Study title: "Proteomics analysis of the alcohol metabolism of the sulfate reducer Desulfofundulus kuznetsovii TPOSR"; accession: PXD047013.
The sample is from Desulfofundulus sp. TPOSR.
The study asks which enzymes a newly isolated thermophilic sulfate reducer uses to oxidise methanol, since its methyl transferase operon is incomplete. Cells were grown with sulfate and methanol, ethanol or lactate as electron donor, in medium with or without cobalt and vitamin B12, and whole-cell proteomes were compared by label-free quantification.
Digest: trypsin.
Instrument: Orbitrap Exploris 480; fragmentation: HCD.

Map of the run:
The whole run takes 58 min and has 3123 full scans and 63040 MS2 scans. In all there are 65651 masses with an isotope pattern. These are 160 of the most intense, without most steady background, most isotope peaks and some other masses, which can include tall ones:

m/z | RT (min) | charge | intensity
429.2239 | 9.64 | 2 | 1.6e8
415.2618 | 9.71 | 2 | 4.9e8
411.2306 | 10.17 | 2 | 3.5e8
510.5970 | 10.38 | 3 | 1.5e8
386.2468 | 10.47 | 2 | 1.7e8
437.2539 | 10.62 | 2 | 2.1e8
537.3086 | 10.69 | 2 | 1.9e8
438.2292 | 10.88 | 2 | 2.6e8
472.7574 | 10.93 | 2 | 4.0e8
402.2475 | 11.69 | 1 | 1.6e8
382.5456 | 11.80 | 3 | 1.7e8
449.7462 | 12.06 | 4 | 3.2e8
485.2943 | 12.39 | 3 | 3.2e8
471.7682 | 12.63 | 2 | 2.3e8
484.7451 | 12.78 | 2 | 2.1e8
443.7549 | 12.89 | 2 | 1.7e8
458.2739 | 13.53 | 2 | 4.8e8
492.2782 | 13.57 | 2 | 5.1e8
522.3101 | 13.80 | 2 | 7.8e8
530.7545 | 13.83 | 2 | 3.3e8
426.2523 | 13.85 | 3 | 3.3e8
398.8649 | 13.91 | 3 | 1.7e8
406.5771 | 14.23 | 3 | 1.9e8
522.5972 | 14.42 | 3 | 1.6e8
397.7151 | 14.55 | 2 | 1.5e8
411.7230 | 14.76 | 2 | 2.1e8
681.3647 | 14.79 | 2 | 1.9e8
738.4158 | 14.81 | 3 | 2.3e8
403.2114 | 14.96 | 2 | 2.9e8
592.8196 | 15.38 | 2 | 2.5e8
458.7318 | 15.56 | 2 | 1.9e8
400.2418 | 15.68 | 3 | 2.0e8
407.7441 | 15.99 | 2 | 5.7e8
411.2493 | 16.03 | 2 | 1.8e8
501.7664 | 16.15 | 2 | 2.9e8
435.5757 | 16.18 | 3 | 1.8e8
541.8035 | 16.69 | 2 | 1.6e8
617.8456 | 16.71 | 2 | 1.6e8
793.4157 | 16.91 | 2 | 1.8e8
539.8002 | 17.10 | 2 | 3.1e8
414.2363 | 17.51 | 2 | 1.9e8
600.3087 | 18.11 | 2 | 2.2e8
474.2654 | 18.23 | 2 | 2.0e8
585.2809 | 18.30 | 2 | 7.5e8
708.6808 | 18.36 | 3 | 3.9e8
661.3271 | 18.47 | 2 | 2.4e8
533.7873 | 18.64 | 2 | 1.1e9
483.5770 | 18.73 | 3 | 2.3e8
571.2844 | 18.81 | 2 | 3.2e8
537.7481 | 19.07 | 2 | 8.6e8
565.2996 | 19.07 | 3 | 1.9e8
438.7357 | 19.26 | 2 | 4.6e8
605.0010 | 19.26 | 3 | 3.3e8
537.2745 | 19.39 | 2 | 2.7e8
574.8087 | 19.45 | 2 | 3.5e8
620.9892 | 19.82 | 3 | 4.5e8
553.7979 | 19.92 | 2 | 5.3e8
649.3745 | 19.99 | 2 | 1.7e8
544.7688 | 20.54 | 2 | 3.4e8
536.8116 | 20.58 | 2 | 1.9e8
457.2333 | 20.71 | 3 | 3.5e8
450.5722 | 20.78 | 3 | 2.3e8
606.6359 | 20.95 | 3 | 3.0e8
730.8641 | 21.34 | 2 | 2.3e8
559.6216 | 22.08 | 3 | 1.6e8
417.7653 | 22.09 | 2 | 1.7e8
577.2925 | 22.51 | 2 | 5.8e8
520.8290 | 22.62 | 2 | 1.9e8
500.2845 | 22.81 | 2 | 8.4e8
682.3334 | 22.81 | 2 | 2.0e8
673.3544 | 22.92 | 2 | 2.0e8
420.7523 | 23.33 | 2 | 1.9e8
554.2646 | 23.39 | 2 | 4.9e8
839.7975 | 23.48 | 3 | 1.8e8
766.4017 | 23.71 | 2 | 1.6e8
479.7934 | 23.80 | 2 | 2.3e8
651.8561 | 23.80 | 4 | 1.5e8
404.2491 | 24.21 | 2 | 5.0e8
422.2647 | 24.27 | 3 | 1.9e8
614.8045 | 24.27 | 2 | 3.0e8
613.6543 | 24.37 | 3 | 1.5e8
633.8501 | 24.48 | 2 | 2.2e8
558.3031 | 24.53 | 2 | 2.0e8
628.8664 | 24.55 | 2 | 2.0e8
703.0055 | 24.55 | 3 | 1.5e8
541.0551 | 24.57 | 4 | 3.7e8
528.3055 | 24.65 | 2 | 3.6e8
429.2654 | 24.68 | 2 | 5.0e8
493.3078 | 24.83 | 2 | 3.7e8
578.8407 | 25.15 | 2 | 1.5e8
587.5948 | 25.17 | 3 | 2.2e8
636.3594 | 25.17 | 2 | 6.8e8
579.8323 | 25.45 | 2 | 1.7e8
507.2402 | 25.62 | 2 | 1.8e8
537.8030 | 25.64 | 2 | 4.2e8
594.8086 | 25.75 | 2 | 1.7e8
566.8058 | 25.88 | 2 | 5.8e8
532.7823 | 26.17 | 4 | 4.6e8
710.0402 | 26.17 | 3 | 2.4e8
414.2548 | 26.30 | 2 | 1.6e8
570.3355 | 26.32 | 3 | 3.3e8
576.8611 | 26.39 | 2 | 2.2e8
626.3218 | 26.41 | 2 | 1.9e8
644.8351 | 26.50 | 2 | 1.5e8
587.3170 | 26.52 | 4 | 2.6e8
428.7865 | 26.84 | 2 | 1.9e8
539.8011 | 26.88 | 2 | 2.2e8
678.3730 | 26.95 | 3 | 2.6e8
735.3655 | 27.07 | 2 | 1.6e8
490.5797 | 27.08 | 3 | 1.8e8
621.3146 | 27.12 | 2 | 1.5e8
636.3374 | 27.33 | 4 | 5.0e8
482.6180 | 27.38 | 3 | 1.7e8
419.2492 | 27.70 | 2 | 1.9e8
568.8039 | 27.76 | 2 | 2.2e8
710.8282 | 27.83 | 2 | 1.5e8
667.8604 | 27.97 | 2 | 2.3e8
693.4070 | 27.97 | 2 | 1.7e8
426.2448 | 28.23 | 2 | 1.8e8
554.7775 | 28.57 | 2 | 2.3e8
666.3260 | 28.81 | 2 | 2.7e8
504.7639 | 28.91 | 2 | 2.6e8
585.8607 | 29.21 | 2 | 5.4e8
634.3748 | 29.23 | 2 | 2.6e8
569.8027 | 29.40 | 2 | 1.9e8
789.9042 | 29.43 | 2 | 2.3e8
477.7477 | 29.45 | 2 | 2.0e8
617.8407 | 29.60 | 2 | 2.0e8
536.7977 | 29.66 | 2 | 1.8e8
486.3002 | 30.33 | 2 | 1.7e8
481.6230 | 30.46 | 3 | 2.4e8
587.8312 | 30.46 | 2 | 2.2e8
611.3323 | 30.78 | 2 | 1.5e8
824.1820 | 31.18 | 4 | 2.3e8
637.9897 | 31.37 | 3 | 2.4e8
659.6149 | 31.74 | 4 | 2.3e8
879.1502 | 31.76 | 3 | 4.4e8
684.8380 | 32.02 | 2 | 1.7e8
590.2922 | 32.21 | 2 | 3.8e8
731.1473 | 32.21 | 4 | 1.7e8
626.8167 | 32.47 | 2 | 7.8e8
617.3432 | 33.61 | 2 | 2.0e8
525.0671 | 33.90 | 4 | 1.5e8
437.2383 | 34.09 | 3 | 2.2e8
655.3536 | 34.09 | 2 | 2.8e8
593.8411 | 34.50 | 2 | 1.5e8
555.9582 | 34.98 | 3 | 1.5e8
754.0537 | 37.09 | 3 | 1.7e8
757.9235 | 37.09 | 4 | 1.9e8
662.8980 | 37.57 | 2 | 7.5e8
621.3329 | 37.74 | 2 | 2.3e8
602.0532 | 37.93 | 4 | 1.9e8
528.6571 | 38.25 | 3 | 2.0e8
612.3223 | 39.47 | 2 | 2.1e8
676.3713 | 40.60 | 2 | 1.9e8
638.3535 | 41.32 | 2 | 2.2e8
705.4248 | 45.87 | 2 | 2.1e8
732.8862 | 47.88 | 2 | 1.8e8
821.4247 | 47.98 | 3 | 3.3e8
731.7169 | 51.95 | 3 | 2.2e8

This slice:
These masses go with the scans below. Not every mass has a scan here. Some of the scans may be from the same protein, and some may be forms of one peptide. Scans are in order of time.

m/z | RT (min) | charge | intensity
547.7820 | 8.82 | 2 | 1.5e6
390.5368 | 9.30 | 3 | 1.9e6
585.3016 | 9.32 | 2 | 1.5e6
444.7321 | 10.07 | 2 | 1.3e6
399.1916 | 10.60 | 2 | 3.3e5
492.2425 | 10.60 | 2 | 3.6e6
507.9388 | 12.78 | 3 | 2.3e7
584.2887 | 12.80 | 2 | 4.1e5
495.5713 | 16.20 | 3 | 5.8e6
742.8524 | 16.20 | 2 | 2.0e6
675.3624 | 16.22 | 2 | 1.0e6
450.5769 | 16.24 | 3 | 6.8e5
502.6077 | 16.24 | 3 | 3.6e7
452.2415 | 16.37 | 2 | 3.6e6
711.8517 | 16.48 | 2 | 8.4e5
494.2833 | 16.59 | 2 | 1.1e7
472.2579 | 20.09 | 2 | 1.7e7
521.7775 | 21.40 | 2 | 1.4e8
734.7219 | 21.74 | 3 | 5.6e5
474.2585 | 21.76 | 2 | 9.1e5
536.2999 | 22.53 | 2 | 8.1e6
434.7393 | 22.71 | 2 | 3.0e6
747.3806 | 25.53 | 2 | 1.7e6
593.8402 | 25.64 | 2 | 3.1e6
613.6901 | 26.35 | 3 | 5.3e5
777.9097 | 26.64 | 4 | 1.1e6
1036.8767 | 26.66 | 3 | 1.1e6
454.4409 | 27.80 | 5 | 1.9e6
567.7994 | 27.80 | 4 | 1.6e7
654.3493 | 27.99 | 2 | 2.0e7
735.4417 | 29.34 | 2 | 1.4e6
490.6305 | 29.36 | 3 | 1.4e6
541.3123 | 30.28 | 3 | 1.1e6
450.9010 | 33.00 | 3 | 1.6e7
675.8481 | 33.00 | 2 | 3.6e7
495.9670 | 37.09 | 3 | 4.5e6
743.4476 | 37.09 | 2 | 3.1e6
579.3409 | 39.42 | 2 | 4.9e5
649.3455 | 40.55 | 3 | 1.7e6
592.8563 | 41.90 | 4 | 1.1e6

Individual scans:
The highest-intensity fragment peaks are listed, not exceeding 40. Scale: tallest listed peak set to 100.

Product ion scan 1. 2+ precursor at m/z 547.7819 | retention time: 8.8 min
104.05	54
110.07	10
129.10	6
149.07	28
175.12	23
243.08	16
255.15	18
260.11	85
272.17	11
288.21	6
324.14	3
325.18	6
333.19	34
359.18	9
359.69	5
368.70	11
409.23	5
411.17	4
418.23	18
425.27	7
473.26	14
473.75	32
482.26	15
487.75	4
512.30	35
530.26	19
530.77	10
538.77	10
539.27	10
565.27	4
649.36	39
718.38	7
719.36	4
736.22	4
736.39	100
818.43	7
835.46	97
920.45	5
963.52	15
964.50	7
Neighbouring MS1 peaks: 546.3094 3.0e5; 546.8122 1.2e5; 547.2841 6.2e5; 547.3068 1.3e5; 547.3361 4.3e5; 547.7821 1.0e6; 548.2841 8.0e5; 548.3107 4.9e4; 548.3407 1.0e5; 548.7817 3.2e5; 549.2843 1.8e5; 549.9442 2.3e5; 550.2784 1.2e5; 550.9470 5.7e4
Peak assignments:
y6	736.39
y7	835.46
b2	260.11
imm(M)	104.05
y5	649.36
y4	512.30
y8-NH3++	473.75
y1	175.12
y7++	418.23
b2-NH3	243.08
y8	963.52
y8++	482.26
y8-H2O++	473.26
y6++	368.70
prec-NH3++	539.27
prec-H2O++	538.77
imm(H)	110.07
b3	359.18
y7-NH3	818.43
y6-H2O	718.38
y3	425.27
y2	288.21
y5++	325.18
y6-H2O++	359.69
y7-H2O++	409.23
b8	920.45
b5-H2O	565.27
y6-NH3	719.36
Interpretation: MQVSHSHIR
Certainty: confident
From: Large ribosomal subunit protein bL28 (rpmB, A0A1M6KG55, Desulfofundulus thermosubterraneus)

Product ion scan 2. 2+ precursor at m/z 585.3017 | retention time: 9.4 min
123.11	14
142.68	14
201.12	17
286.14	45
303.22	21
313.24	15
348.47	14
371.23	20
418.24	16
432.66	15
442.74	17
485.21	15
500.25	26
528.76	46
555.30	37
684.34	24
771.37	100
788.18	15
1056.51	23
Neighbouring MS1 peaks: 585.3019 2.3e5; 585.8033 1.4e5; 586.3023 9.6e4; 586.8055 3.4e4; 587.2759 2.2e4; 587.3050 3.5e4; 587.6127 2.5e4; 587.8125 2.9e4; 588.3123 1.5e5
Peak assignments:
y6	771.37
y9++	528.76
b3	286.14
y4	555.30
y8++	500.25
y5	684.34
y9	1056.51
y2	303.22
internal IS	201.12
y7++	442.74
y3	418.24
Interpretation: LGDISEHDRK
Certainty: confident
From: Glutamyl-tRNA reductase (hemA, A0A1M6L6Y1, Desulfofundulus thermosubterraneus)

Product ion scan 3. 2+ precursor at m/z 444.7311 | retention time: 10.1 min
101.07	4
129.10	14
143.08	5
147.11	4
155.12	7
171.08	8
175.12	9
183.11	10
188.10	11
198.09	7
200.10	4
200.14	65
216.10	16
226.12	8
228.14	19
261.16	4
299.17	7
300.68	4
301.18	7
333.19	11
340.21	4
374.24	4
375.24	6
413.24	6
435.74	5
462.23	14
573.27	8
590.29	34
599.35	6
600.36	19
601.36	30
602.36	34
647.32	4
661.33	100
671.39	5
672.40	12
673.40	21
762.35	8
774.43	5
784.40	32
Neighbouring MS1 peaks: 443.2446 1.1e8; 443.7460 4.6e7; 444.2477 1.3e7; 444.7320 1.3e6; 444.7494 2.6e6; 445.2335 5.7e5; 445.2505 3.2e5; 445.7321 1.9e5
Peak assignments:
y6	661.33
a2	200.14
y5	590.29
b2	228.14
internal QS	216.10
internal QS-CO	188.10
y3	333.19
y1	175.12
y5-NH3	573.27
internal QS-H2O	198.09
b3	299.17
imm(Q)	101.07
Interpretation: NLAEQSAR
Certainty: possible
From: Methyl-accepting chemotaxis protein (SAMN02745219_02531, A0A1M6J6X3, Desulfofundulus thermosubterraneus), if the peptide is right

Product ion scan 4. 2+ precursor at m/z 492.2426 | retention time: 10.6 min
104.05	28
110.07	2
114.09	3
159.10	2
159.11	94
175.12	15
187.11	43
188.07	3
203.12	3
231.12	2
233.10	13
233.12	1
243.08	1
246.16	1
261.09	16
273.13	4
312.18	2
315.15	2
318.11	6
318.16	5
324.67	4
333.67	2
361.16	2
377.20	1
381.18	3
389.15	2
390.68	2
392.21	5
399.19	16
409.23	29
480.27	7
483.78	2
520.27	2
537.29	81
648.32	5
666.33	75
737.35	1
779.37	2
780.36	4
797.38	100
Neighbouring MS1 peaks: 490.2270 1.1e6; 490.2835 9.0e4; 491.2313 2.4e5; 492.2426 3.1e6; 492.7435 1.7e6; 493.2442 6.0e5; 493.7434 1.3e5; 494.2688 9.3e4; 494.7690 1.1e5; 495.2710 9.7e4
Peak assignments:
y7	797.38
a2	159.11
y5	537.29
y6	666.33
b2	187.11
y3	409.23
imm(M)	104.05
internal ME	261.09
y7++	399.19
y1	175.12
internal ME-CO	233.10
y4	480.27
y6-H2O	648.32
y3-NH3	392.21
y6-H2O++	324.67
y7-NH3	780.36
internal VM-CO	203.12
y5-NH3	520.27
y6++	333.67
internal MEGA	389.15
y7-NH3++	390.68
y2	312.18
y7-H2O	779.37
internal VM	231.12
imm(H)	110.07
internal ME-H2O	243.08
Interpretation: SVMEGAPHR
Certainty: confident
From: NADH-quinone oxidoreductase subunit F (SAMN02745219_02957, A0A1M6KRM0, Desulfofundulus thermosubterraneus)

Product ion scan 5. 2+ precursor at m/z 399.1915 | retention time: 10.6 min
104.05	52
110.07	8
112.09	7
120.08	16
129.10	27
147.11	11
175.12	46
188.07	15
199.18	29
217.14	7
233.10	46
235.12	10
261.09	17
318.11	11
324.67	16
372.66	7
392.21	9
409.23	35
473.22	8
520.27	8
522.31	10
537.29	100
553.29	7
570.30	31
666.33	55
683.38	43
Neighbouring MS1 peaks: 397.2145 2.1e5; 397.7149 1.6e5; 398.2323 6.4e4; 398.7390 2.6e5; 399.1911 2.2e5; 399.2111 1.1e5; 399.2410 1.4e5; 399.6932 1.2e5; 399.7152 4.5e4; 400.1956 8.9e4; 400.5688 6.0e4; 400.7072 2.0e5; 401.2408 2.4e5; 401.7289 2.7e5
Against scan 4, this peptide measures about 186.10 Da lighter. The two peak together, so the shorter may have broken off the longer in the ion source. Recurring here: scan 4's y1, y3, y5 and y6.
Peak assignments:
y5	537.29
y6	666.33
imm(M)	104.05
y1	175.12
a2	233.10
y3	409.23
b2	261.09
y6-H2O++	324.67
b3	318.11
internal PH	235.12
y3-NH3	392.21
imm(H)	110.07
y5-NH3	520.27
imm(R-NH3)	112.09
Interpretation: MEGAPHR
Certainty: confident
From: NADH-quinone oxidoreductase subunit F (SAMN02745219_02957, A0A1M6KRM0, Desulfofundulus thermosubterraneus)

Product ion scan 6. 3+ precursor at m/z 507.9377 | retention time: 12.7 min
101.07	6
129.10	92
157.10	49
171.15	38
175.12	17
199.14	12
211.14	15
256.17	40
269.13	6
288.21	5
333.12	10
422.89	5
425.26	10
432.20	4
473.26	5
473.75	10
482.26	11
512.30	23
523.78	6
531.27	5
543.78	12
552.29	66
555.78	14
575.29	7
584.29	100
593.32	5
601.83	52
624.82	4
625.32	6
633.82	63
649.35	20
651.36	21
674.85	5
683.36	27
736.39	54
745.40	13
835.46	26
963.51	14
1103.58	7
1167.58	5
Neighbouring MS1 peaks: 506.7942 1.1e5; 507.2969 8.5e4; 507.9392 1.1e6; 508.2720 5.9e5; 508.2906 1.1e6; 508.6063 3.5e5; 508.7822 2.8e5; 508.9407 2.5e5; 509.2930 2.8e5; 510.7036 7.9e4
Against scan 1, this peptide measures about 427.24 Da heavier. Recurring here: scan 1's y2, y3, y4, y5, y6, y7, y8 and y8++.
Peak assignments:
y10++	584.29
a2	129.10
y10-CH4SO++	552.29
y11++	633.82
y6	736.39
y11-CH4SO++	601.83
b2	157.10
b3	256.17
internal VV-CO	171.15
y12++	683.36
y7	835.46
y4	512.30
y12-CH4SO++	651.36
y5	649.35
y1	175.12
y9++	555.78
y8	963.51
internal VV	199.14
y8++	482.26
y8-NH3++	473.75
y3	425.26
internal GM(ox)Q	333.12
y10-H2O++	575.29
y9-CH4SO++	523.78
y11-H2O++ iso1	625.32
imm(Q)	101.07
y2	288.21
y10	1167.58
y12-NH3++	674.85
y11+++	422.89
y8-H2O++	473.26
y11-H2O++	624.82
internal VGM(ox)Q	432.20
Interpretation: GVVVGM(ox)QVSHSHIR
Certainty: confident
From: Large ribosomal subunit protein bL28 (rpmB, A0A1M6KG55, Desulfofundulus thermosubterraneus)

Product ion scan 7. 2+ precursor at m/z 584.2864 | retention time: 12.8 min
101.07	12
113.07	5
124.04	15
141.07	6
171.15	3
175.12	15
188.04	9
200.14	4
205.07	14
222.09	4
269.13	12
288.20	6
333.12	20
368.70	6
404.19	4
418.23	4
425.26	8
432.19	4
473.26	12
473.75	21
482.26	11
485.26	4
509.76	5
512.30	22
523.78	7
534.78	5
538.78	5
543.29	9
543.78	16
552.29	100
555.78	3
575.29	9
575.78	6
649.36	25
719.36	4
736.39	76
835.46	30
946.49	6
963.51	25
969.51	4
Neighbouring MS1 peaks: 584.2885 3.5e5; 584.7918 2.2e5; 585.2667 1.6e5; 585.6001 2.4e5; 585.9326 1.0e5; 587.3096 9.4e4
Compared with scan 6, this peptide measures about 354.23 Da lighter. The two peak together, so the shorter may have broken off the longer in the ion source. Recurring here: that scan's y3, y4, y5, y6, y7, y8, y8++ and y9++.
Peak assignments:
prec-CH4SO++	552.29
y6	736.39
y7	835.46
y5	649.36
y8	963.51
y4	512.30
y8-NH3++	473.75
b3	333.12
y1	175.12
b2	205.07
y8-H2O++	473.26
b3-CH4SO	269.13
imm(Q)	101.07
y8++	482.26
prec-H2O++	575.29
y3	425.26
y9-CH4SO++	523.78
prec-NH3++	575.78
y8-NH3	946.49
y2	288.20
b2-CH4SO	141.07
y6++	368.70
y7++	418.23
y6-NH3	719.36
a4	404.19
b4	432.19
y9++	555.78
Interpretation: GM(ox)QVSHSHIR
Certainty: probable
From: Large ribosomal subunit protein bL28 (rpmB, A0A1M6KG55, Desulfofundulus thermosubterraneus)

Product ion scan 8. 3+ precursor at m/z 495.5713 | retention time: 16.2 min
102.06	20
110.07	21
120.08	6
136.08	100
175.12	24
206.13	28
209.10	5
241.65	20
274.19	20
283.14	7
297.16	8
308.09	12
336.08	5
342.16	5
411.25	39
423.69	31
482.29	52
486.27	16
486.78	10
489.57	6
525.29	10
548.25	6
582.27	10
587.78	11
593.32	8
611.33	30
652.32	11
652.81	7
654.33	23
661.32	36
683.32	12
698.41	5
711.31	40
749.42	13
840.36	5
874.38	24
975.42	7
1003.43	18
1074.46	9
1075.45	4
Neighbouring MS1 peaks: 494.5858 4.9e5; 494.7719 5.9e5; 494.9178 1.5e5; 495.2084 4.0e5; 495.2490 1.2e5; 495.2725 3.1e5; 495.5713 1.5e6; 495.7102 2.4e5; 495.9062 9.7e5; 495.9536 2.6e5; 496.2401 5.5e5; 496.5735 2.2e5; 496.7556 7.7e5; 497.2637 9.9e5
Peak assignments:
imm(Y)	136.08
y4	482.29
b5	711.31
y3	411.25
y10++	661.32
y5	611.33
y3++	206.13
b6	874.38
y1	175.12
imm(H)	110.07
imm(E)	102.06
y4++	241.65
y2	274.19
b7	1003.43
a5	683.32
y10-H2O++	652.32
y9++	587.78
b4	582.27
b8	1074.46
y5-H2O++	297.16
y5-H2O	593.32
a2	283.14
a7	975.42
y10-NH3++	652.81
internal FRDE	548.25
prec-H2O+++	489.57
imm(F)	120.08
internal AH	209.10
Interpretation: YFRDEYEAHVR
Certainty: confident
From: NADH-quinone oxidoreductase subunit F (SAMN02745219_02957, A0A1M6KRM0, Desulfofundulus thermosubterraneus)

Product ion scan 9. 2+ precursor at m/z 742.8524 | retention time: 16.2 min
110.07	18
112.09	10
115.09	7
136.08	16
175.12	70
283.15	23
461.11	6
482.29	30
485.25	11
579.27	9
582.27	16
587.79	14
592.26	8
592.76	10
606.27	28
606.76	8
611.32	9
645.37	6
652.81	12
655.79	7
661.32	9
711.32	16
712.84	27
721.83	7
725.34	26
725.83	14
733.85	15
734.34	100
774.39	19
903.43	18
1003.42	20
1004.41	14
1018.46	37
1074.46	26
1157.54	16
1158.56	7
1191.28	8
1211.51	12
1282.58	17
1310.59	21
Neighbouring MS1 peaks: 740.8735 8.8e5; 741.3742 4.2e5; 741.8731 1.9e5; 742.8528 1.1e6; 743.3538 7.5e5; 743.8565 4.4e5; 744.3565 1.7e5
The same neutral mass as scan 8, in a different charge state and at about the same time. Recurring here: scan 8's b5, b7, b8, y1, y4, y5, y9++ and y10++.
Peak assignments:
prec-NH3++	734.34
y1	175.12
y8	1018.46
y4	482.29
b9++	606.27
b8	1074.46
a2	283.15
b10	1310.59
b7	1003.42
y6	774.39
y7	903.43
imm(H)	110.07
b5	711.32
imm(Y)	136.08
b4	582.27
y9-NH3	1157.54
prec-H2O++	733.85
y9++	587.79
b9	1211.51
y10-NH3++	652.81
imm(R-NH3)	112.09
y9-NH3++	579.27
y5	611.32
y10++	661.32
b10++	655.79
Interpretation: YFRDEYEAHVR
Certainty: confident
From: NADH-quinone oxidoreductase subunit F (SAMN02745219_02957, A0A1M6KRM0, Desulfofundulus thermosubterraneus)

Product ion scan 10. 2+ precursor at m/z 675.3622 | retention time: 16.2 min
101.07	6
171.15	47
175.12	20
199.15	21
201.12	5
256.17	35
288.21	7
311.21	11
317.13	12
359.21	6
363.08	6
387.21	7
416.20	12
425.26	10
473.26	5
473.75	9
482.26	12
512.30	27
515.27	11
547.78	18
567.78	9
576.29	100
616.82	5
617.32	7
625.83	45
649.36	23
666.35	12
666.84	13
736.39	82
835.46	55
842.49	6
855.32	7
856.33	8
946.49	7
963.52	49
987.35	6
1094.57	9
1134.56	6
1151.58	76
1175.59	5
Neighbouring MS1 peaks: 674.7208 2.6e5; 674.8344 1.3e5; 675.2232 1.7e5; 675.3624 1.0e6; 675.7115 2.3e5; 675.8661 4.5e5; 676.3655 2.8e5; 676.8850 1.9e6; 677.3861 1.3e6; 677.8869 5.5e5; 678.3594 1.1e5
Compared with scan 1, the neutral mass is about 255.16 Da heavier. Recurring here: that scan's y2, y3, y4, y5, y6, y7, y8 and y8++. Moved by the same mass: that scan's b2 to 515.27 (b5 here), b8 to 1175.59 (b11 here).
Peak assignments:
y10++	576.29
y6	736.39
y10	1151.58
y7	835.46
y8	963.52
a2	171.15
y11++	625.83
b3	256.17
y4	512.30
y5	649.36
b2	199.15
y1	175.12
y9++	547.78
prec-NH3++	666.84
prec-H2O++	666.35
internal GMQ	317.13
y8++	482.26
internal VGMQ	416.20
b5	515.27
y3	425.26
y8-NH3++	473.75
y9	1094.57
y10-NH3++	567.78
b4	387.21
y11-NH3++	617.32
y8-NH3	946.49
y2	288.21
a4	359.21
imm(Q)	101.07
y10-NH3	1134.56
b11	1175.59
y8-H2O++	473.26
y11-H2O++	616.82
Interpretation: VVGMQVSHSHIR
Certainty: confident
From: Large ribosomal subunit protein bL28 (rpmB, A0A1M6KG55, Desulfofundulus thermosubterraneus)

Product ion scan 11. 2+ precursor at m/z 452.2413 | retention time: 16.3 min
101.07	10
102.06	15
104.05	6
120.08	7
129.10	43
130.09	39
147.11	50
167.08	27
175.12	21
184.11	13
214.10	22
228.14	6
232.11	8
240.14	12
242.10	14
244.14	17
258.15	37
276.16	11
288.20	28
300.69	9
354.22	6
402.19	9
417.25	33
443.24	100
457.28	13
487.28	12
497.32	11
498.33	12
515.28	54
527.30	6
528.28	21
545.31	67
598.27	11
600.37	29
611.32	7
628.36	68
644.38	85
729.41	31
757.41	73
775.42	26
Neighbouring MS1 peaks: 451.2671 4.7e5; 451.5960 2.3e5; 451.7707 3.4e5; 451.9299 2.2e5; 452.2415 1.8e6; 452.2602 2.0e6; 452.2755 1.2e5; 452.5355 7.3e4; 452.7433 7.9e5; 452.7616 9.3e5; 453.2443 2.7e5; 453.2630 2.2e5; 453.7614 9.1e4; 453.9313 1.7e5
Peak assignments:
prec-H2O++	443.24
y5	644.38
y6-H2O	757.41
y4	545.31
y3	417.25
y2	288.20
y6	775.42
y4-NH3	528.28
y1	175.12
imm(E)	102.06
b2-H2O	242.10
b5-H2O	598.27
a1	101.07
a2	232.11
internal VQ	228.14
y4-H2O	527.30
imm(M)	104.05
Interpretation: QMVQELR
Certainty: confident
From: Methyl-accepting chemotaxis protein (SAMN02745219_02531, A0A1M6J6X3, Desulfofundulus thermosubterraneus)

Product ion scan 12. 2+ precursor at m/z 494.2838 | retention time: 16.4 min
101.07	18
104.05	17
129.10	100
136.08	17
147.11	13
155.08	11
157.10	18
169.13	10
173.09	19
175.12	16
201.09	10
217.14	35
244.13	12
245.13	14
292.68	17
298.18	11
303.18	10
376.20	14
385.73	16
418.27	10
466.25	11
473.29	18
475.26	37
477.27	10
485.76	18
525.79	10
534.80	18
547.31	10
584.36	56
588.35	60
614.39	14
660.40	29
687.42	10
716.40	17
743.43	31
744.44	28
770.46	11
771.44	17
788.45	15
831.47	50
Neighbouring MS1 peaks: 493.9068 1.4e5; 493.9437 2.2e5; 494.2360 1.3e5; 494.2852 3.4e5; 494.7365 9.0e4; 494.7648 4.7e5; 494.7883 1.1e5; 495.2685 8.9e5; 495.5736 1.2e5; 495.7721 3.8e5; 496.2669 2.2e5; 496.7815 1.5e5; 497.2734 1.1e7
Peak assignments:
a2	129.10
y5	588.35
y8	831.47
y4	475.26
y7	744.44
b2	157.10
y1	175.12
y3	376.20
b3	244.13
y6	687.42
Interpretation: GVSGVIVSNR
Certainty: confident
From: Glutamyl-tRNA reductase (hemA, A0A1M6L6Y1, Desulfofundulus thermosubterraneus)

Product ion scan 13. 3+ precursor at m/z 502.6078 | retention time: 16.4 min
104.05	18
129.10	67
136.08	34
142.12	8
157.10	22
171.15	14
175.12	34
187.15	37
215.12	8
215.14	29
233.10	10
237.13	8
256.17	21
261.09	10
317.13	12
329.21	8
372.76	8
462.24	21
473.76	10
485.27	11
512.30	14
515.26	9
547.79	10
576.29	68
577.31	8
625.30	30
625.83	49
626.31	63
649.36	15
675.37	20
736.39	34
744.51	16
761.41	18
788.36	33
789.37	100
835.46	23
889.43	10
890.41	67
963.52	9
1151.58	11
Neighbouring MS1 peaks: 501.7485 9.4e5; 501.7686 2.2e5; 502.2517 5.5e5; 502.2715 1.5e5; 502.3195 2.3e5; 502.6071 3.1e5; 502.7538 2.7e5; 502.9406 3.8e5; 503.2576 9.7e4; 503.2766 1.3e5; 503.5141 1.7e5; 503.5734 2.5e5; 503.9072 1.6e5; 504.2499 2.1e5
Relative to scan 6, the neutral mass is about 15.99 Da lighter. Recurring here: that scan's b2, b3, y1, y4, y5, y6, y7 and y8. Moved by the same mass, divided by the ion's charge: that scan's y9++ to 547.79, y10 to 1151.58, y10++ to 576.29, y11++ to 625.83, y12++ to 675.37.
Peak assignments:
y10++	576.29
a2	129.10
y11++	625.83
y1	175.12
y6	736.39
y7	835.46
b2	157.10
b3	256.17
y12++	675.37
imm(M)	104.05
y5	649.36
y4	512.30
internal GMQ	317.13
y10	1151.58
y8-NH3++	473.76
y9++	547.79
y8	963.52
Interpretation: GVVVGMQVSHSHIR
Certainty: confident
From: Large ribosomal subunit protein bL28 (rpmB, A0A1M6KG55, Desulfofundulus thermosubterraneus)

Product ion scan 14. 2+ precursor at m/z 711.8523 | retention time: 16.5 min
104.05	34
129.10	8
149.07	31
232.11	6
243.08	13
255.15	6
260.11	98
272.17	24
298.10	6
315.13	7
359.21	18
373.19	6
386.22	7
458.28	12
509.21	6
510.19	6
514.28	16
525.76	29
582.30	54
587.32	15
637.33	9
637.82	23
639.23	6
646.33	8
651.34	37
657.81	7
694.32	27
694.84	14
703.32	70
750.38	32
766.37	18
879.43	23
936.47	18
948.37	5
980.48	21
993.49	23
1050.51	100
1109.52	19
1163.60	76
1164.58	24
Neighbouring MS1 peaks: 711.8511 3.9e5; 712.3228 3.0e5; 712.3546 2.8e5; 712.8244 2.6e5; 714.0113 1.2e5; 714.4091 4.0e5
Peak assignments:
y9	1050.51
b2	260.11
y10	1163.60
y10++	582.30
imm(M)	104.05
y9++	525.76
y11-NH3++	637.82
b2-NH3	243.08
y11-H2O++	637.33
y11++	646.33
b3	373.19
a2	232.11
Interpretation: MQLYMTPGTPQR
Certainty: likely
Lower-ranked matches: MQLYMTPGTQPR (unlikely)
Two adjacent residues could be the other way round.
From: Transcriptional regulator, GntR family (SAMN02745219_01077, A0A1M6E072, Desulfofundulus thermosubterraneus), if the peptide is right
Likely also present: QGEETEYEVSPR, 2+, precursor 712.32. Ions: y2 272.17, b3 315.13, y3 359.21, y4 458.28, y5 587.32, y6 750.38, y8 980.48, y9 1109.52

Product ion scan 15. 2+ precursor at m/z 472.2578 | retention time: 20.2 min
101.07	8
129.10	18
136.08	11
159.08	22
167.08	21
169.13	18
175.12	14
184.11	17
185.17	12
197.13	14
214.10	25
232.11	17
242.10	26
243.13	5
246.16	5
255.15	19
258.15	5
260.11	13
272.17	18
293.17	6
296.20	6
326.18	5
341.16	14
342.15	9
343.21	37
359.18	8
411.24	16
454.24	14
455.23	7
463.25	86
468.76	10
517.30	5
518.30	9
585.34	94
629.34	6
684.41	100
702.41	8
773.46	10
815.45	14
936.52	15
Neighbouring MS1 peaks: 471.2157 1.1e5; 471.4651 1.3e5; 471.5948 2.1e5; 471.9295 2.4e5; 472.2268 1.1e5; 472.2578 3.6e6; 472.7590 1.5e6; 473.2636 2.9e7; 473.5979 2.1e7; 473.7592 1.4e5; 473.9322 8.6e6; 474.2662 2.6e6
Peak assignments:
y6	684.41
y5	585.34
prec-H2O++	463.25
y3	343.21
b2-H2O	242.10
y2-NH3	255.15
y2	272.17
a2	232.11
y4-H2O	454.24
y1	175.12
y7	815.45
b3-H2O	341.16
b2	260.11
b3-NH3	342.15
a1	101.07
b3	359.18
b4-NH3	455.23
y5++	293.17
internal IE	243.13
y3-NH3	326.18
Interpretation: QMVIEAPR
Certainty: confident
From: Ferredoxin--NADP+ reductase (SAMN02745219_02205, A0A1M6I5J4, Desulfofundulus thermosubterraneus)

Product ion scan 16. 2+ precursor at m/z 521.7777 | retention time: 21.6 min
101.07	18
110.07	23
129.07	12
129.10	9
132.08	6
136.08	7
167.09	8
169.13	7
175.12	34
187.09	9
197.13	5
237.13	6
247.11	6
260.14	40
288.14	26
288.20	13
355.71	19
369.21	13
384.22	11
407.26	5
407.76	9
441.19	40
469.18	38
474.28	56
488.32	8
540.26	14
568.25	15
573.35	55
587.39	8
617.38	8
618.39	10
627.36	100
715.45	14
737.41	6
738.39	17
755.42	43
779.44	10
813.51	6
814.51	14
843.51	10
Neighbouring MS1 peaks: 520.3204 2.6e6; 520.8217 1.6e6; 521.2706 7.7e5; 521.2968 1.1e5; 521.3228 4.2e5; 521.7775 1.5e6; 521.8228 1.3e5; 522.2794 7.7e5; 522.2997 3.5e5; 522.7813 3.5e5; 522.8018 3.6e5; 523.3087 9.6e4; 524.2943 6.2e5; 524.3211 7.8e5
Peak assignments:
y5	627.36
y6	755.42
a2	260.14
y1	175.12
b2	288.14
imm(Q)	101.07
y6-NH3	738.39
Interpretation: TWQPNLQR
Certainty: probable
From: Large ribosomal subunit protein bL28 (rpmB, A0A1M6KG55, Desulfofundulus thermosubterraneus)

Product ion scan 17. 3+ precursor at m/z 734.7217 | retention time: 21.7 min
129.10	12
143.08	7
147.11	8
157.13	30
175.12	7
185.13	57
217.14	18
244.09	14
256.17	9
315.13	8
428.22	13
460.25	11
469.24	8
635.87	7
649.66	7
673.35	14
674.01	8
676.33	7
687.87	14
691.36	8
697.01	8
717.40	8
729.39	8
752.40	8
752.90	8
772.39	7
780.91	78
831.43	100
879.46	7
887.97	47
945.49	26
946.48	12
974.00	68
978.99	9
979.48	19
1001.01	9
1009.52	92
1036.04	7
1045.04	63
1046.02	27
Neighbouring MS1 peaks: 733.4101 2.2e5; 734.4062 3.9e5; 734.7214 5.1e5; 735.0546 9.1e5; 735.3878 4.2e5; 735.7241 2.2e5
Peak assignments:
y15++	831.43
y19++	1009.52
y14++	780.91
y18++	974.00
y20++	1045.04
b2	185.13
y16++	887.97
a2	157.13
y17++	945.49
y12++	687.87
internal AGD	244.09
b5	428.22
y4	460.25
y19-NH3++	1001.01
b3	256.17
internal AAGD	315.13
y13++ iso1	752.90
y13++	752.40
y20-H2O++	1036.04
y16-NH3++	879.46
internal AA	143.08
y1	175.12
Interpretation: IAAGDLTGEEVSVKTRDEVGR
Certainty: confident
From: Methyl-accepting chemotaxis protein (SAMN02745219_02531, A0A1M6J6X3, Desulfofundulus thermosubterraneus)

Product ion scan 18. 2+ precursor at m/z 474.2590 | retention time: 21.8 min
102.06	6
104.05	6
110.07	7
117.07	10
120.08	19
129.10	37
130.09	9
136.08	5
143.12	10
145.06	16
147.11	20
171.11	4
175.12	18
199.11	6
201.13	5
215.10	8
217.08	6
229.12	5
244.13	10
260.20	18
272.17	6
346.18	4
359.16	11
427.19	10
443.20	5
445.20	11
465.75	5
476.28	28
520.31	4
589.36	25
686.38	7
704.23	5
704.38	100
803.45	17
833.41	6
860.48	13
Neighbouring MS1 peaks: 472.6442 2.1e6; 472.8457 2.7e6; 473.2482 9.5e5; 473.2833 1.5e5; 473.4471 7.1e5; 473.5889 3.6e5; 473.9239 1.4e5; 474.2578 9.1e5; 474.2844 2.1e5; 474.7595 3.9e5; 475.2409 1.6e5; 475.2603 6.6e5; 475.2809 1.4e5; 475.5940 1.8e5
Peak assignments:
y6	704.38
y1-H2O	129.10
y4	476.28
y5	589.36
y1	147.11
y2	260.20
y7	803.45
b2	145.06
y8	860.48
internal DISE	445.20
b4	359.16
b3	244.13
a2	117.07
y1-NH3	130.09
internal VD	215.10
y6-H2O	686.38
imm(E)	102.06
internal SE	217.08
internal IS	201.13
internal DI	229.12
prec-NH3++	465.75
Interpretation: SGVDISEIK
Certainty: confident
From: Glutamyl-tRNA reductase (hemA, A0A1M6L6Y1, Desulfofundulus thermosubterraneus)

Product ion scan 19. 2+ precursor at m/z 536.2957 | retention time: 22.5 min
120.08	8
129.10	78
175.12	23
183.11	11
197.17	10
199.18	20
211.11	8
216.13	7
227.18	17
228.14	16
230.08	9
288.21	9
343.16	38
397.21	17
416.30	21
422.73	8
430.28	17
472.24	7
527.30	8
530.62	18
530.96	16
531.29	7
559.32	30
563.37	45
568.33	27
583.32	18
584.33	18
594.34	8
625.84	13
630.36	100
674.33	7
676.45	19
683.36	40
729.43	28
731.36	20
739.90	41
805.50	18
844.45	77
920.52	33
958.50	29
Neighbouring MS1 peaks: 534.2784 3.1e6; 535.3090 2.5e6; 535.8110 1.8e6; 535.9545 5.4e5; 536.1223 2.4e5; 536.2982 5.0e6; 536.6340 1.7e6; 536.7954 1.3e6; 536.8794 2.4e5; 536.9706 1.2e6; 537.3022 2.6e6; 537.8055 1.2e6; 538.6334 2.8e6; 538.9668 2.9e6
Peak assignments:
y6	630.36
y8	844.45
b3	343.16
y5	559.32
y9	958.50
y7	729.43
y1	175.12
y4	430.28
b2	228.14
b2-NH3	211.11
y8++	422.73
Interpretation: LNDVAEAIAR
Certainty: confident
From: Glutamyl-tRNA reductase (hemA, A0A1M6L6Y1, Desulfofundulus thermosubterraneus)

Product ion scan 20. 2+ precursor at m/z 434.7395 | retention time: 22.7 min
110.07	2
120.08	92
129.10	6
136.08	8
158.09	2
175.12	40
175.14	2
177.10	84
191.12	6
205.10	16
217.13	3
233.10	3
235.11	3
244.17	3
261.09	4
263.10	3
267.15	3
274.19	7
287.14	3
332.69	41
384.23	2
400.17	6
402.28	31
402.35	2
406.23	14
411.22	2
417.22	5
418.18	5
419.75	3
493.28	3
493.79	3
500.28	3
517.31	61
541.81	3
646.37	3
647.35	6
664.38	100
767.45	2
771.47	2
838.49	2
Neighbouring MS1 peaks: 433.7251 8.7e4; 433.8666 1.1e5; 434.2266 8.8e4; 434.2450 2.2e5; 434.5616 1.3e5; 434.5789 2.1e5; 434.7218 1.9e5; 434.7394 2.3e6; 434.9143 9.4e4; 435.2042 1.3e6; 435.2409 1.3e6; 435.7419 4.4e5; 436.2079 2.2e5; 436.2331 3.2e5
Peak assignments:
y5	664.38
imm(F)	120.08
a2	177.10
y4	517.31
y5++	332.69
y1	175.12
y3	402.28
b2	205.10
y6++	406.23
y2	274.19
y5-NH3	647.35
y4-NH3	500.28
internal FD	263.10
internal FD-CO	235.11
y5-H2O	646.37
y1-NH3	158.09
Interpretation: GFFDKVR
Certainty: confident
From: Chaperone protein DnaJ (dnaJ, A0A1M6AB14, Desulfofundulus thermosubterraneus)

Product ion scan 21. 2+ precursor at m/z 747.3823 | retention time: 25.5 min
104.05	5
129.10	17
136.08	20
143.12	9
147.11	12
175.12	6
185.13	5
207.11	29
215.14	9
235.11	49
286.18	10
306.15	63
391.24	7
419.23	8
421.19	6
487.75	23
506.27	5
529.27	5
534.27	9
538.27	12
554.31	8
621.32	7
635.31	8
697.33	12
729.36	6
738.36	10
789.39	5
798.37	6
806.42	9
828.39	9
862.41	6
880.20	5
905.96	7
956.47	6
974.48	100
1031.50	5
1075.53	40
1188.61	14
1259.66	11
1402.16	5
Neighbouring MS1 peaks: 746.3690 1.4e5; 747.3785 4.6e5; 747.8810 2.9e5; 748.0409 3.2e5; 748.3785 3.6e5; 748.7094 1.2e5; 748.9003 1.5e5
Peak assignments:
y8	974.48
b3	306.15
b2	235.11
y9	1075.53
a2	207.11
y8++	487.75
imm(Y)	136.08
y1-H2O	129.10
y10	1188.61
internal PEGHLY	697.33
y1	147.11
y9++	538.27
y11	1259.66
internal ALT	286.18
prec-H2O++	738.36
internal PEGHL	534.27
internal LT	215.14
b4	419.23
y4	554.31
a4	391.24
y11-H2O++	621.32
internal PEGH	421.19
y8-H2O	956.47
y9-H2O++	529.27
imm(M)	104.05
internal AL	185.13
Interpretation: AYALTPEGHLYMK
Certainty: confident
From: Glutamyl-tRNA reductase (hemA, A0A1M6L6Y1, Desulfofundulus thermosubterraneus)

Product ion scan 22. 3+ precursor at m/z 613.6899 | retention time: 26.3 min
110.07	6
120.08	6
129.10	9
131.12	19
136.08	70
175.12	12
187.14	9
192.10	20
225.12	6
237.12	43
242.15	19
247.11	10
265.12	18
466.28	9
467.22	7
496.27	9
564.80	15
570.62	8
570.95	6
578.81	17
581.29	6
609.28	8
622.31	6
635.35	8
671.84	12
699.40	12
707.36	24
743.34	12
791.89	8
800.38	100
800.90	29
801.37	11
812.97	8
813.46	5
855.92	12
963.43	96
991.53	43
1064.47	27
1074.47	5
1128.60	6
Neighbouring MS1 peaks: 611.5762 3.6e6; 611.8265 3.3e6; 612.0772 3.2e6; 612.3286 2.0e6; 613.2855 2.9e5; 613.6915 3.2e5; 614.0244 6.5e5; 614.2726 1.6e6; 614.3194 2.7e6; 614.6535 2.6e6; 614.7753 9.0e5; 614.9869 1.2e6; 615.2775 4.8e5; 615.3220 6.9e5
Peak assignments:
y11++	578.81
y13++	699.40
y1	175.12
a2	187.14
y15++	812.97
y12++	635.35
Interpretation: TINIKIPAGVDDGTRLR
Certainty: probable
From: Chaperone protein DnaJ (dnaJ, A0A1M6AB14, Desulfofundulus thermosubterraneus)
Likely also present: YTYGEFYER, 2+, precursor 614.27. Ions: b2 265.12, y3 467.22, y5 743.34, y7 963.43, y8 1064.47

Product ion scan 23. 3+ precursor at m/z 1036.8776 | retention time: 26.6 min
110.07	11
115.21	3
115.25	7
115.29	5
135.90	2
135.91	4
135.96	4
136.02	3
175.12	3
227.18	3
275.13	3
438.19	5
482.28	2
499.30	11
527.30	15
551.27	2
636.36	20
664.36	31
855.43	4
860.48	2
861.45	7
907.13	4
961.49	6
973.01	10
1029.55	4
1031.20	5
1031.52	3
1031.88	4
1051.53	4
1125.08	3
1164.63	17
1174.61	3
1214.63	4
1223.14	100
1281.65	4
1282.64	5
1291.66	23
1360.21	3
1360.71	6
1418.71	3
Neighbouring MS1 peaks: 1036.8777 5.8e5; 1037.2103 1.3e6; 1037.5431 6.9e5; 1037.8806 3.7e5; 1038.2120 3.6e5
Peak assignments:
y21++	1223.14
b5	664.36
y22++	1291.66
a5	636.36
y9	1164.63
b4	527.30
a4	499.30
imm(H)	110.07
b17++	973.01
y23++ iso1	1360.71
y24+++	961.49
prec-NH3+++	1031.20
internal YHH	438.19
y21-NH3++	1214.63
y23+++	907.13
y8	1051.53
b18++	1029.55
y20++	1174.61
internal HH	275.13
b2	227.18
y23++	1360.21
y1	175.12
y19++	1125.08
internal LYHH	551.27
b7	860.48
Interpretation: LLYHHPVTGQVVAREEDIPFYQNQVR
Certainty: probable
From: NADH-quinone oxidoreductase subunit F (SAMN02745219_02957, A0A1M6KRM0, Desulfofundulus thermosubterraneus)

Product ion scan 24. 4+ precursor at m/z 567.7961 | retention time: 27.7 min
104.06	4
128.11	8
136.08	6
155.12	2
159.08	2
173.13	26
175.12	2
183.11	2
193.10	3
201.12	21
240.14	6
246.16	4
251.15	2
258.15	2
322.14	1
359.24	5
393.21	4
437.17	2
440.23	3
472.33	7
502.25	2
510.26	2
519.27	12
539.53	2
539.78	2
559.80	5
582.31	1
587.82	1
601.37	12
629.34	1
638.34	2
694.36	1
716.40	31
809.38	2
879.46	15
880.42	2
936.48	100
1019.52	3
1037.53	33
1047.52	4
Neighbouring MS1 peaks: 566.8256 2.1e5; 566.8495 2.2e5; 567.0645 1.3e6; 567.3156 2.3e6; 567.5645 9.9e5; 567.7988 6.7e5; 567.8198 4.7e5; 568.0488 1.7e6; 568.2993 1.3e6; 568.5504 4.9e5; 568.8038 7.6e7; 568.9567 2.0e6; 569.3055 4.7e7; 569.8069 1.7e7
Peak assignments:
y16-NH3++	936.48
y7	880.42
b11++	638.34
y18++++ iso1	539.78
y6	809.38
y18++++	539.53
y2-H2O	258.15
b2	251.15
y5	694.36
b10++	587.82
b11-H2O++	629.34
Interpretation: IHEEGERIPLTIADFDREK
Certainty: probable
From: Ferredoxin--NADP+ reductase (SAMN02745219_02205, A0A1M6I5J4, Desulfofundulus thermosubterraneus)

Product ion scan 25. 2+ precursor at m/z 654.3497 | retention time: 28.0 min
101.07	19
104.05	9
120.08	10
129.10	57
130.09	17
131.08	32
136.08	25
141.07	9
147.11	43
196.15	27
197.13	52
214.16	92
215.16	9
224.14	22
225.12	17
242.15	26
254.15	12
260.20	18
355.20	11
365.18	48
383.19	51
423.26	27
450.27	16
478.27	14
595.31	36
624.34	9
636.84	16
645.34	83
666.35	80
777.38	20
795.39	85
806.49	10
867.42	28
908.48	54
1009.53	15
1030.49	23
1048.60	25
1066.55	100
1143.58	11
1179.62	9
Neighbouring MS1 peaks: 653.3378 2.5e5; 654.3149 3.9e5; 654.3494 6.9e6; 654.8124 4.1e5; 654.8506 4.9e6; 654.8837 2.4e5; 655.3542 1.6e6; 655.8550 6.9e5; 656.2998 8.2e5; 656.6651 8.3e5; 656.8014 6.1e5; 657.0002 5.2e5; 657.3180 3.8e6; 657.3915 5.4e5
Peak assignments:
y10	1066.55
a2	214.16
y7	795.39
prec-H2O++	645.34
y6	666.35
y1-H2O	129.10
y8	908.48
b4-NH3	383.19
y1	147.11
y5	595.31
b9-H2O	867.42
y3	423.26
b2	242.15
imm(Y)	136.08
b10-H2O	1030.49
b2-H2O	224.14
y7-H2O	777.38
a1	101.07
y2	260.20
b2-NH3	225.12
y1-NH3	130.09
y9	1009.53
b11-H2O	1143.58
y11	1179.62
b6-H2O	624.34
Interpretation: QLGTLEAGDYIK
Certainty: confident
From: Ferredoxin--NADP+ reductase (SAMN02745219_02205, A0A1M6I5J4, Desulfofundulus thermosubterraneus)

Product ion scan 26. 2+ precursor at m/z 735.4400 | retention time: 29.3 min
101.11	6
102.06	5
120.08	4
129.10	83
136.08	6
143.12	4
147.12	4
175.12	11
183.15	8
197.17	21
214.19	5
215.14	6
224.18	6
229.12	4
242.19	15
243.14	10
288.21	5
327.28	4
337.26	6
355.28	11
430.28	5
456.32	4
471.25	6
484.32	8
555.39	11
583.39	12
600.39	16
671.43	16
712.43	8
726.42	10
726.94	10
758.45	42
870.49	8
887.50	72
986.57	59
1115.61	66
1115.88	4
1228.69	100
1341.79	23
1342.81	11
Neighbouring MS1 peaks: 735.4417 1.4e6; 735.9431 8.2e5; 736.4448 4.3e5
Peak assignments:
y12	1228.69
y9	887.50
y11	1115.61
y10	986.57
y8	758.45
y13	1341.79
y6	600.39
y7	671.43
b2	242.19
b5	583.39
b3	355.28
y1	175.12
a5	555.39
prec-NH3++	726.94
prec-H2O++	726.42
internal LE	243.14
b8	870.49
b4	484.32
b6	712.43
internal LE-CO	215.14
b2-H2O	224.18
a1	101.11
b3-H2O	337.26
internal LEVE	471.25
y4	430.28
a2	214.19
imm(E)	102.06
y2	288.21
a4	456.32
a3	327.28
Interpretation: KILEVESAGLAALR
Certainty: confident
From: Transcriptional regulator, GntR family (SAMN02745219_01077, A0A1M6E072, Desulfofundulus thermosubterraneus)

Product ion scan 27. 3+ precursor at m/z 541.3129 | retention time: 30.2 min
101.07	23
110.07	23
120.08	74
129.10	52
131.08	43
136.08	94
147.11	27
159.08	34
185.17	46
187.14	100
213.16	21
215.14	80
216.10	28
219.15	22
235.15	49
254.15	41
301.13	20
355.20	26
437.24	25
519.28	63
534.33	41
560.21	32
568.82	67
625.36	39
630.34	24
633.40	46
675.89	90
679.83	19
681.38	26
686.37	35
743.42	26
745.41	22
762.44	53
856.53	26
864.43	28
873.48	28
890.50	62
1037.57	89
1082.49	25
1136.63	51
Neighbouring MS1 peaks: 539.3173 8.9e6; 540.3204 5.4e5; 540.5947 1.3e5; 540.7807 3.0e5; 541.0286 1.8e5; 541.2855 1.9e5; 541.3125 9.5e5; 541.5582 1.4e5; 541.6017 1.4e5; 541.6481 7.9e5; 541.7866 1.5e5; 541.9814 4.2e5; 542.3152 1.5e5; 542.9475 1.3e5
Peak assignments:
internal TI-CO	187.14
y12++	675.89
y9	1037.57
internal TI	215.14
imm(F)	120.08
y10++	568.82
y9++	519.28
y8	890.50
y7	762.44
y1-H2O	129.10
y10	1136.63
y6	633.40
internal IV-CO	185.17
a2	131.08
y5	534.33
b3-H2O	254.15
y11++	625.36
b2	159.08
y8-NH3	873.48
y1	147.11
b4-H2O	355.20
y8-NH3++	437.24
imm(Q)	101.07
y7-NH3	745.41
internal IV	213.16
Interpretation: GTITIVFQEVGKTTK
Certainty: confident
From: Ferredoxin--NADP+ reductase (SAMN02745219_02205, A0A1M6I5J4, Desulfofundulus thermosubterraneus)

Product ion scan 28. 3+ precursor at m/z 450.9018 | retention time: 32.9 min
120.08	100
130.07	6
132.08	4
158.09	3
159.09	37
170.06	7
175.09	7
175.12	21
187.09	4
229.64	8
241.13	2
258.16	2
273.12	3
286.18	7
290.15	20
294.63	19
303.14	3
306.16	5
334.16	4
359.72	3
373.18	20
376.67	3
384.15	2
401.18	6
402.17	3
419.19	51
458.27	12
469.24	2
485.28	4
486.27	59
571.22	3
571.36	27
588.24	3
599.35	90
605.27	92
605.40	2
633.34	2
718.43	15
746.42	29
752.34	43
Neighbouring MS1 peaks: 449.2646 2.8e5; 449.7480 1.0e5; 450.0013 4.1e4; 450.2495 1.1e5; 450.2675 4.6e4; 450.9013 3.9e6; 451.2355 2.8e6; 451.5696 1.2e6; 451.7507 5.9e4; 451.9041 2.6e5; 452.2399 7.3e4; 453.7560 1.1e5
Peak assignments:
imm(F)	120.08
y4	605.27
b5	599.35
b4	486.27
y3	419.19
y5	752.34
imm(W)	159.09
b6	746.42
a5	571.36
y1	175.12
b3	373.18
y2	290.15
y4-NH3++	294.63
a6	718.43
a4	458.27
y3-H2O	401.18
internal FW-CO	306.16
internal FW	334.16
y5++	376.67
y3-NH3	402.17
y4++	303.14
y1-NH3	158.09
y4-NH3	588.24
y2-NH3	273.12
b2	258.16
b2-NH3	241.13
b4-NH3	469.24
Interpretation: TRDLLFWEDR
Certainty: confident
From: Ferredoxin--NADP+ reductase (SAMN02745219_02205, A0A1M6I5J4, Desulfofundulus thermosubterraneus)

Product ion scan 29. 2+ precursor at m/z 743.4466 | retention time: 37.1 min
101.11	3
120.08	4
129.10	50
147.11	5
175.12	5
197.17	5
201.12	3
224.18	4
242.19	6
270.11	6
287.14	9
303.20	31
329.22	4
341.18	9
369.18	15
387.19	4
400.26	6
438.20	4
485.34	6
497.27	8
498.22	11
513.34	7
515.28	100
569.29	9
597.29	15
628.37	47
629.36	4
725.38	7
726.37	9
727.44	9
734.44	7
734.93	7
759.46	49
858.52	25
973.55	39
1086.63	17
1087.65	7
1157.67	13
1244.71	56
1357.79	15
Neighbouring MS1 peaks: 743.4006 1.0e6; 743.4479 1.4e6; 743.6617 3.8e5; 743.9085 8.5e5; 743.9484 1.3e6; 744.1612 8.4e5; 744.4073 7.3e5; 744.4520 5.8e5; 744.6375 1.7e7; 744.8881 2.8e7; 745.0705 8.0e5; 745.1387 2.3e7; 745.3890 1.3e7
Peak assignments:
y11	1244.71
y6	759.46
b6	628.37
y8	973.55
y7	858.52
y9	1086.63
y12	1357.79
y10	1157.67
b7	727.44
prec-NH3++	734.93
b5	513.34
prec-H2O++	734.44
b4	400.26
b2	242.19
y1	175.12
b3	329.22
imm(F)	120.08
internal SAID	387.19
b2-H2O	224.18
a1	101.11
internal LS	201.12
Interpretation: KLSAIDVPFLLNR
Certainty: confident
From: HD/PDEase domain-containing protein (SAMN02745219_00602, A0A1M6C5E8, Desulfofundulus thermosubterraneus)

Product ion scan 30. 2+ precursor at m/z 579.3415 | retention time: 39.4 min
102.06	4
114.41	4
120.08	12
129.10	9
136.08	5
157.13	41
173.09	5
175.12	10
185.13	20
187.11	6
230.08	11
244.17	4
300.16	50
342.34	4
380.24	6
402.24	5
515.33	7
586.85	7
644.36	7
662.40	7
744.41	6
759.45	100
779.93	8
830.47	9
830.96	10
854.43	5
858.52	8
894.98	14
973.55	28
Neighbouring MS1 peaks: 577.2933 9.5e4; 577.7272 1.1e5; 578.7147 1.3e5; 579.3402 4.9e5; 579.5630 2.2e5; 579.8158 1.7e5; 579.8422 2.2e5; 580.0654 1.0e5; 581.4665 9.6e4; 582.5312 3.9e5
Relative to scan 29, this peptide measures about 328.21 Da lighter. Shared peaks include scan 29's y1, y6, y7 and y8. Moved by the same mass: that scan's b5 to 185.13 (b2 here), b6 to 300.16 (b3 here).
Peak assignments:
y6	759.45
b3	300.16
a2	157.13
y8	973.55
b2	185.13
imm(F)	120.08
y1	175.12
y7	858.52
y5	662.40
y4	515.33
y6++	380.24
y3	402.24
Interpretation: AIDVPFLLNR
Certainty: confident
From: HD/PDEase domain-containing protein (SAMN02745219_00602, A0A1M6C5E8, Desulfofundulus thermosubterraneus)

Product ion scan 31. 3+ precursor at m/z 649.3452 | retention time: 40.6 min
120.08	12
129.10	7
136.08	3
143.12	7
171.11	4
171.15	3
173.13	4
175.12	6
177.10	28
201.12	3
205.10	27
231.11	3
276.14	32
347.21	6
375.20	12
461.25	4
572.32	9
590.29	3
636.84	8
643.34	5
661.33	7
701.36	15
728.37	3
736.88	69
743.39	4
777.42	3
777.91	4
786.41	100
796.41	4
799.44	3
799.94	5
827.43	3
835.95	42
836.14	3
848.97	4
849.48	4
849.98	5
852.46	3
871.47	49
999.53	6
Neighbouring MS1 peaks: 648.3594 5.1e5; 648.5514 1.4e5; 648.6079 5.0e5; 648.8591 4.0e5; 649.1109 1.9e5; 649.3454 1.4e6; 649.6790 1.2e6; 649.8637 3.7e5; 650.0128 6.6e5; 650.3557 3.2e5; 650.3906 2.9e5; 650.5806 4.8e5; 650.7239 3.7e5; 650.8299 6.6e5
Peak assignments:
y14++	786.41
y13++	736.88
y16++	871.47
y15++	835.95
b3	276.14
a2	177.10
b2	205.10
y12++	701.36
imm(F)	120.08
b4	375.20
y10++	572.32
y11++	636.84
internal AV-CO	143.12
y6	661.33
y1	175.12
a4	347.21
y4	461.25
internal AV	171.11
b14++	743.39
y13-NH3++	728.37
y15-NH3++	827.43
Interpretation: GFAVVAEEVRNLAEQSAR
Certainty: confident
From: Methyl-accepting chemotaxis protein (SAMN02745219_02531, A0A1M6J6X3, Desulfofundulus thermosubterraneus)

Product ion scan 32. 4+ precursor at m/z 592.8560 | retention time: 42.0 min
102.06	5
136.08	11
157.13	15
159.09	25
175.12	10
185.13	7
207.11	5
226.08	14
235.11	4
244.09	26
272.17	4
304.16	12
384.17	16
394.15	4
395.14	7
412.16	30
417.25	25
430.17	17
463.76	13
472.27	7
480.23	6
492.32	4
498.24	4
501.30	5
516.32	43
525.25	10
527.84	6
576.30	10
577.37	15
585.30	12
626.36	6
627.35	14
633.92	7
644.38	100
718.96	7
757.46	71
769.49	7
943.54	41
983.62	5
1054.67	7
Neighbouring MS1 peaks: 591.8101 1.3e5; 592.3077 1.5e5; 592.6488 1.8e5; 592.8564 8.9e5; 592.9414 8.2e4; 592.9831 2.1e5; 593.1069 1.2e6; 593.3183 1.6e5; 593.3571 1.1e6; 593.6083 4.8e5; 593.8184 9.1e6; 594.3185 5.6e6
Peak assignments:
a2	157.13
y11++	577.37
imm(Y)	136.08
b2	185.13
y10	1054.67
y12++	633.92
y15++	769.49
y14++	718.96
y10++	527.84
y9	983.62
imm(E)	102.06
y4	501.30
y9++	492.32
Interpretation: ALYASDPLTGLIVAGALIKPEKK
Certainty: probable
From: HD/PDEase domain-containing protein (SAMN02745219_00602, A0A1M6C5E8, Desulfofundulus thermosubterraneus)
Likely also present: ENWLQVLER, 2+, precursor 593.82. Ions: y1 175.12, b2 244.09, y2 304.16, y3 417.25, b3 430.17, y4 516.32, y5 644.38, y6 757.46, y7 943.54

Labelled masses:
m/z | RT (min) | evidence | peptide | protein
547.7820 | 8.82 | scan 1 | MQVSHSHIR | rpmB
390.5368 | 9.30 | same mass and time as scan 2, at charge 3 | LGDISEHDRK | hemA
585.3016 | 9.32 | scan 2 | LGDISEHDRK | hemA
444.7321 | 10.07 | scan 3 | NLAEQSAR (uncertain) | Methyl-accepting chemotaxis protein (A0A1M6J6X3), if the peptide is right
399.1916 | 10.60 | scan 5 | MEGAPHR | NADH-quinone oxidoreductase subunit F (A0A1M6KRM0)
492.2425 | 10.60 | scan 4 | SVMEGAPHR | NADH-quinone oxidoreductase subunit F (A0A1M6KRM0)
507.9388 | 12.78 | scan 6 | GVVVGM(ox)QVSHSHIR | rpmB
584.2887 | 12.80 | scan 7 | GM(ox)QVSHSHIR | rpmB
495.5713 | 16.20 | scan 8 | YFRDEYEAHVR | NADH-quinone oxidoreductase subunit F (A0A1M6KRM0)
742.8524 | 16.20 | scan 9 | YFRDEYEAHVR | NADH-quinone oxidoreductase subunit F (A0A1M6KRM0)
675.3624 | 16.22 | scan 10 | VVGMQVSHSHIR | rpmB
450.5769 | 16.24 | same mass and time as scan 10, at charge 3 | VVGMQVSHSHIR | rpmB
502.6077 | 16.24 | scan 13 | GVVVGMQVSHSHIR | rpmB
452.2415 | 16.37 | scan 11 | QMVQELR | Methyl-accepting chemotaxis protein (A0A1M6J6X3)
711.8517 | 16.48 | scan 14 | MQLYMTPGTPQR (uncertain) | Transcriptional regulator, GntR family (A0A1M6E072), if the peptide is right
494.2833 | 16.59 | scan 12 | GVSGVIVSNR | hemA
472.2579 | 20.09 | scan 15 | QMVIEAPR | Ferredoxin--NADP+ reductase (A0A1M6I5J4)
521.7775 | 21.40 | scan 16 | TWQPNLQR | rpmB
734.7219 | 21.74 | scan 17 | IAAGDLTGEEVSVKTRDEVGR | Methyl-accepting chemotaxis protein (A0A1M6J6X3)
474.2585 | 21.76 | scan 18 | SGVDISEIK | hemA
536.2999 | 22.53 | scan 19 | LNDVAEAIAR | hemA
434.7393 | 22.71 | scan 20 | GFFDKVR | dnaJ
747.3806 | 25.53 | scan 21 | AYALTPEGHLYMK | hemA
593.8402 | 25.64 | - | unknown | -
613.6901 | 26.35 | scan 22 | TINIKIPAGVDDGTRLR | dnaJ
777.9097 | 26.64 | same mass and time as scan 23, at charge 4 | LLYHHPVTGQVVAREEDIPFYQNQVR | NADH-quinone oxidoreductase subunit F (A0A1M6KRM0)
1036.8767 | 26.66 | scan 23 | LLYHHPVTGQVVAREEDIPFYQNQVR | NADH-quinone oxidoreductase subunit F (A0A1M6KRM0)
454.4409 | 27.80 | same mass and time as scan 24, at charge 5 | IHEEGERIPLTIADFDREK | Ferredoxin--NADP+ reductase (A0A1M6I5J4)
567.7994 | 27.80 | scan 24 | IHEEGERIPLTIADFDREK | Ferredoxin--NADP+ reductase (A0A1M6I5J4)
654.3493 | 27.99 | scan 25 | QLGTLEAGDYIK | Ferredoxin--NADP+ reductase (A0A1M6I5J4)
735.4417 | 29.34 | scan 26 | KILEVESAGLAALR | Transcriptional regulator, GntR family (A0A1M6E072)
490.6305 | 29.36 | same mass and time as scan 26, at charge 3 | KILEVESAGLAALR | Transcriptional regulator, GntR family (A0A1M6E072)
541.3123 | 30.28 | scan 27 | GTITIVFQEVGKTTK | Ferredoxin--NADP+ reductase (A0A1M6I5J4)
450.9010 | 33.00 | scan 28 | TRDLLFWEDR | Ferredoxin--NADP+ reductase (A0A1M6I5J4)
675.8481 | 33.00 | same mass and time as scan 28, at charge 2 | TRDLLFWEDR | Ferredoxin--NADP+ reductase (A0A1M6I5J4)
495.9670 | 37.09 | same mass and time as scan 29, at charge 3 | KLSAIDVPFLLNR | HD/PDEase domain-containing protein (A0A1M6C5E8)
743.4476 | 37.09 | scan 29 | KLSAIDVPFLLNR | HD/PDEase domain-containing protein (A0A1M6C5E8)
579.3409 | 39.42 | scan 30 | AIDVPFLLNR | HD/PDEase domain-containing protein (A0A1M6C5E8)
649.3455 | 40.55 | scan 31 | GFAVVAEEVRNLAEQSAR | Methyl-accepting chemotaxis protein (A0A1M6J6X3)
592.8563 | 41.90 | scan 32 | ALYASDPLTGLIVAGALIKPEKK | HD/PDEase domain-containing protein (A0A1M6C5E8)

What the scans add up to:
- Scans 1, 6, 7, 10, 13 and 16: 5 peptides of Large ribosomal subunit protein bL28 (rpmB, A0A1M6KG55, Desulfofundulus thermosubterraneus). These scans cover residues 11-24 and 28-35 of its 63 residues.
- Scans 2, 12, 18, 19 and 21: 5 peptides of Glutamyl-tRNA reductase (hemA, A0A1M6L6Y1, Desulfofundulus thermosubterraneus). These scans cover residues 77-85, 205-214, 259-268, 367-376 and 399-411 of its 441 residues.
- Scans 4, 5, 8, 9 and 23: 4 peptides of NADH-quinone oxidoreductase subunit F (SAMN02745219_02957, A0A1M6KRM0, Desulfofundulus thermosubterraneus). These scans cover residues 121-146, 236-244 and 546-556 of its 626 residues.
- Scans 11, 17 and 31: 3 peptides of Methyl-accepting chemotaxis protein (SAMN02745219_02531, A0A1M6J6X3, Desulfofundulus thermosubterraneus). These scans cover residues 34-54, 68-74 and 205-222 of its 334 residues. Scan 3 may belong here too.
- Scans 15, 24, 25, 27 and 28: 5 peptides of Ferredoxin--NADP+ reductase (SAMN02745219_02205, A0A1M6I5J4, Desulfofundulus thermosubterraneus). These scans cover residues 16-23, 38-83 and 135-144 of its 283 residues.
- Scans 20 and 22: 2 peptides of Chaperone protein DnaJ (dnaJ, A0A1M6AB14, Desulfofundulus thermosubterraneus). These scans cover residues 220-236 and 367-373 of its 378 residues.
- Scans 29, 30 and 32: 3 peptides of HD/PDEase domain-containing protein (SAMN02745219_00602, A0A1M6C5E8, Desulfofundulus thermosubterraneus). These scans cover residues 104-138 of its 183 residues.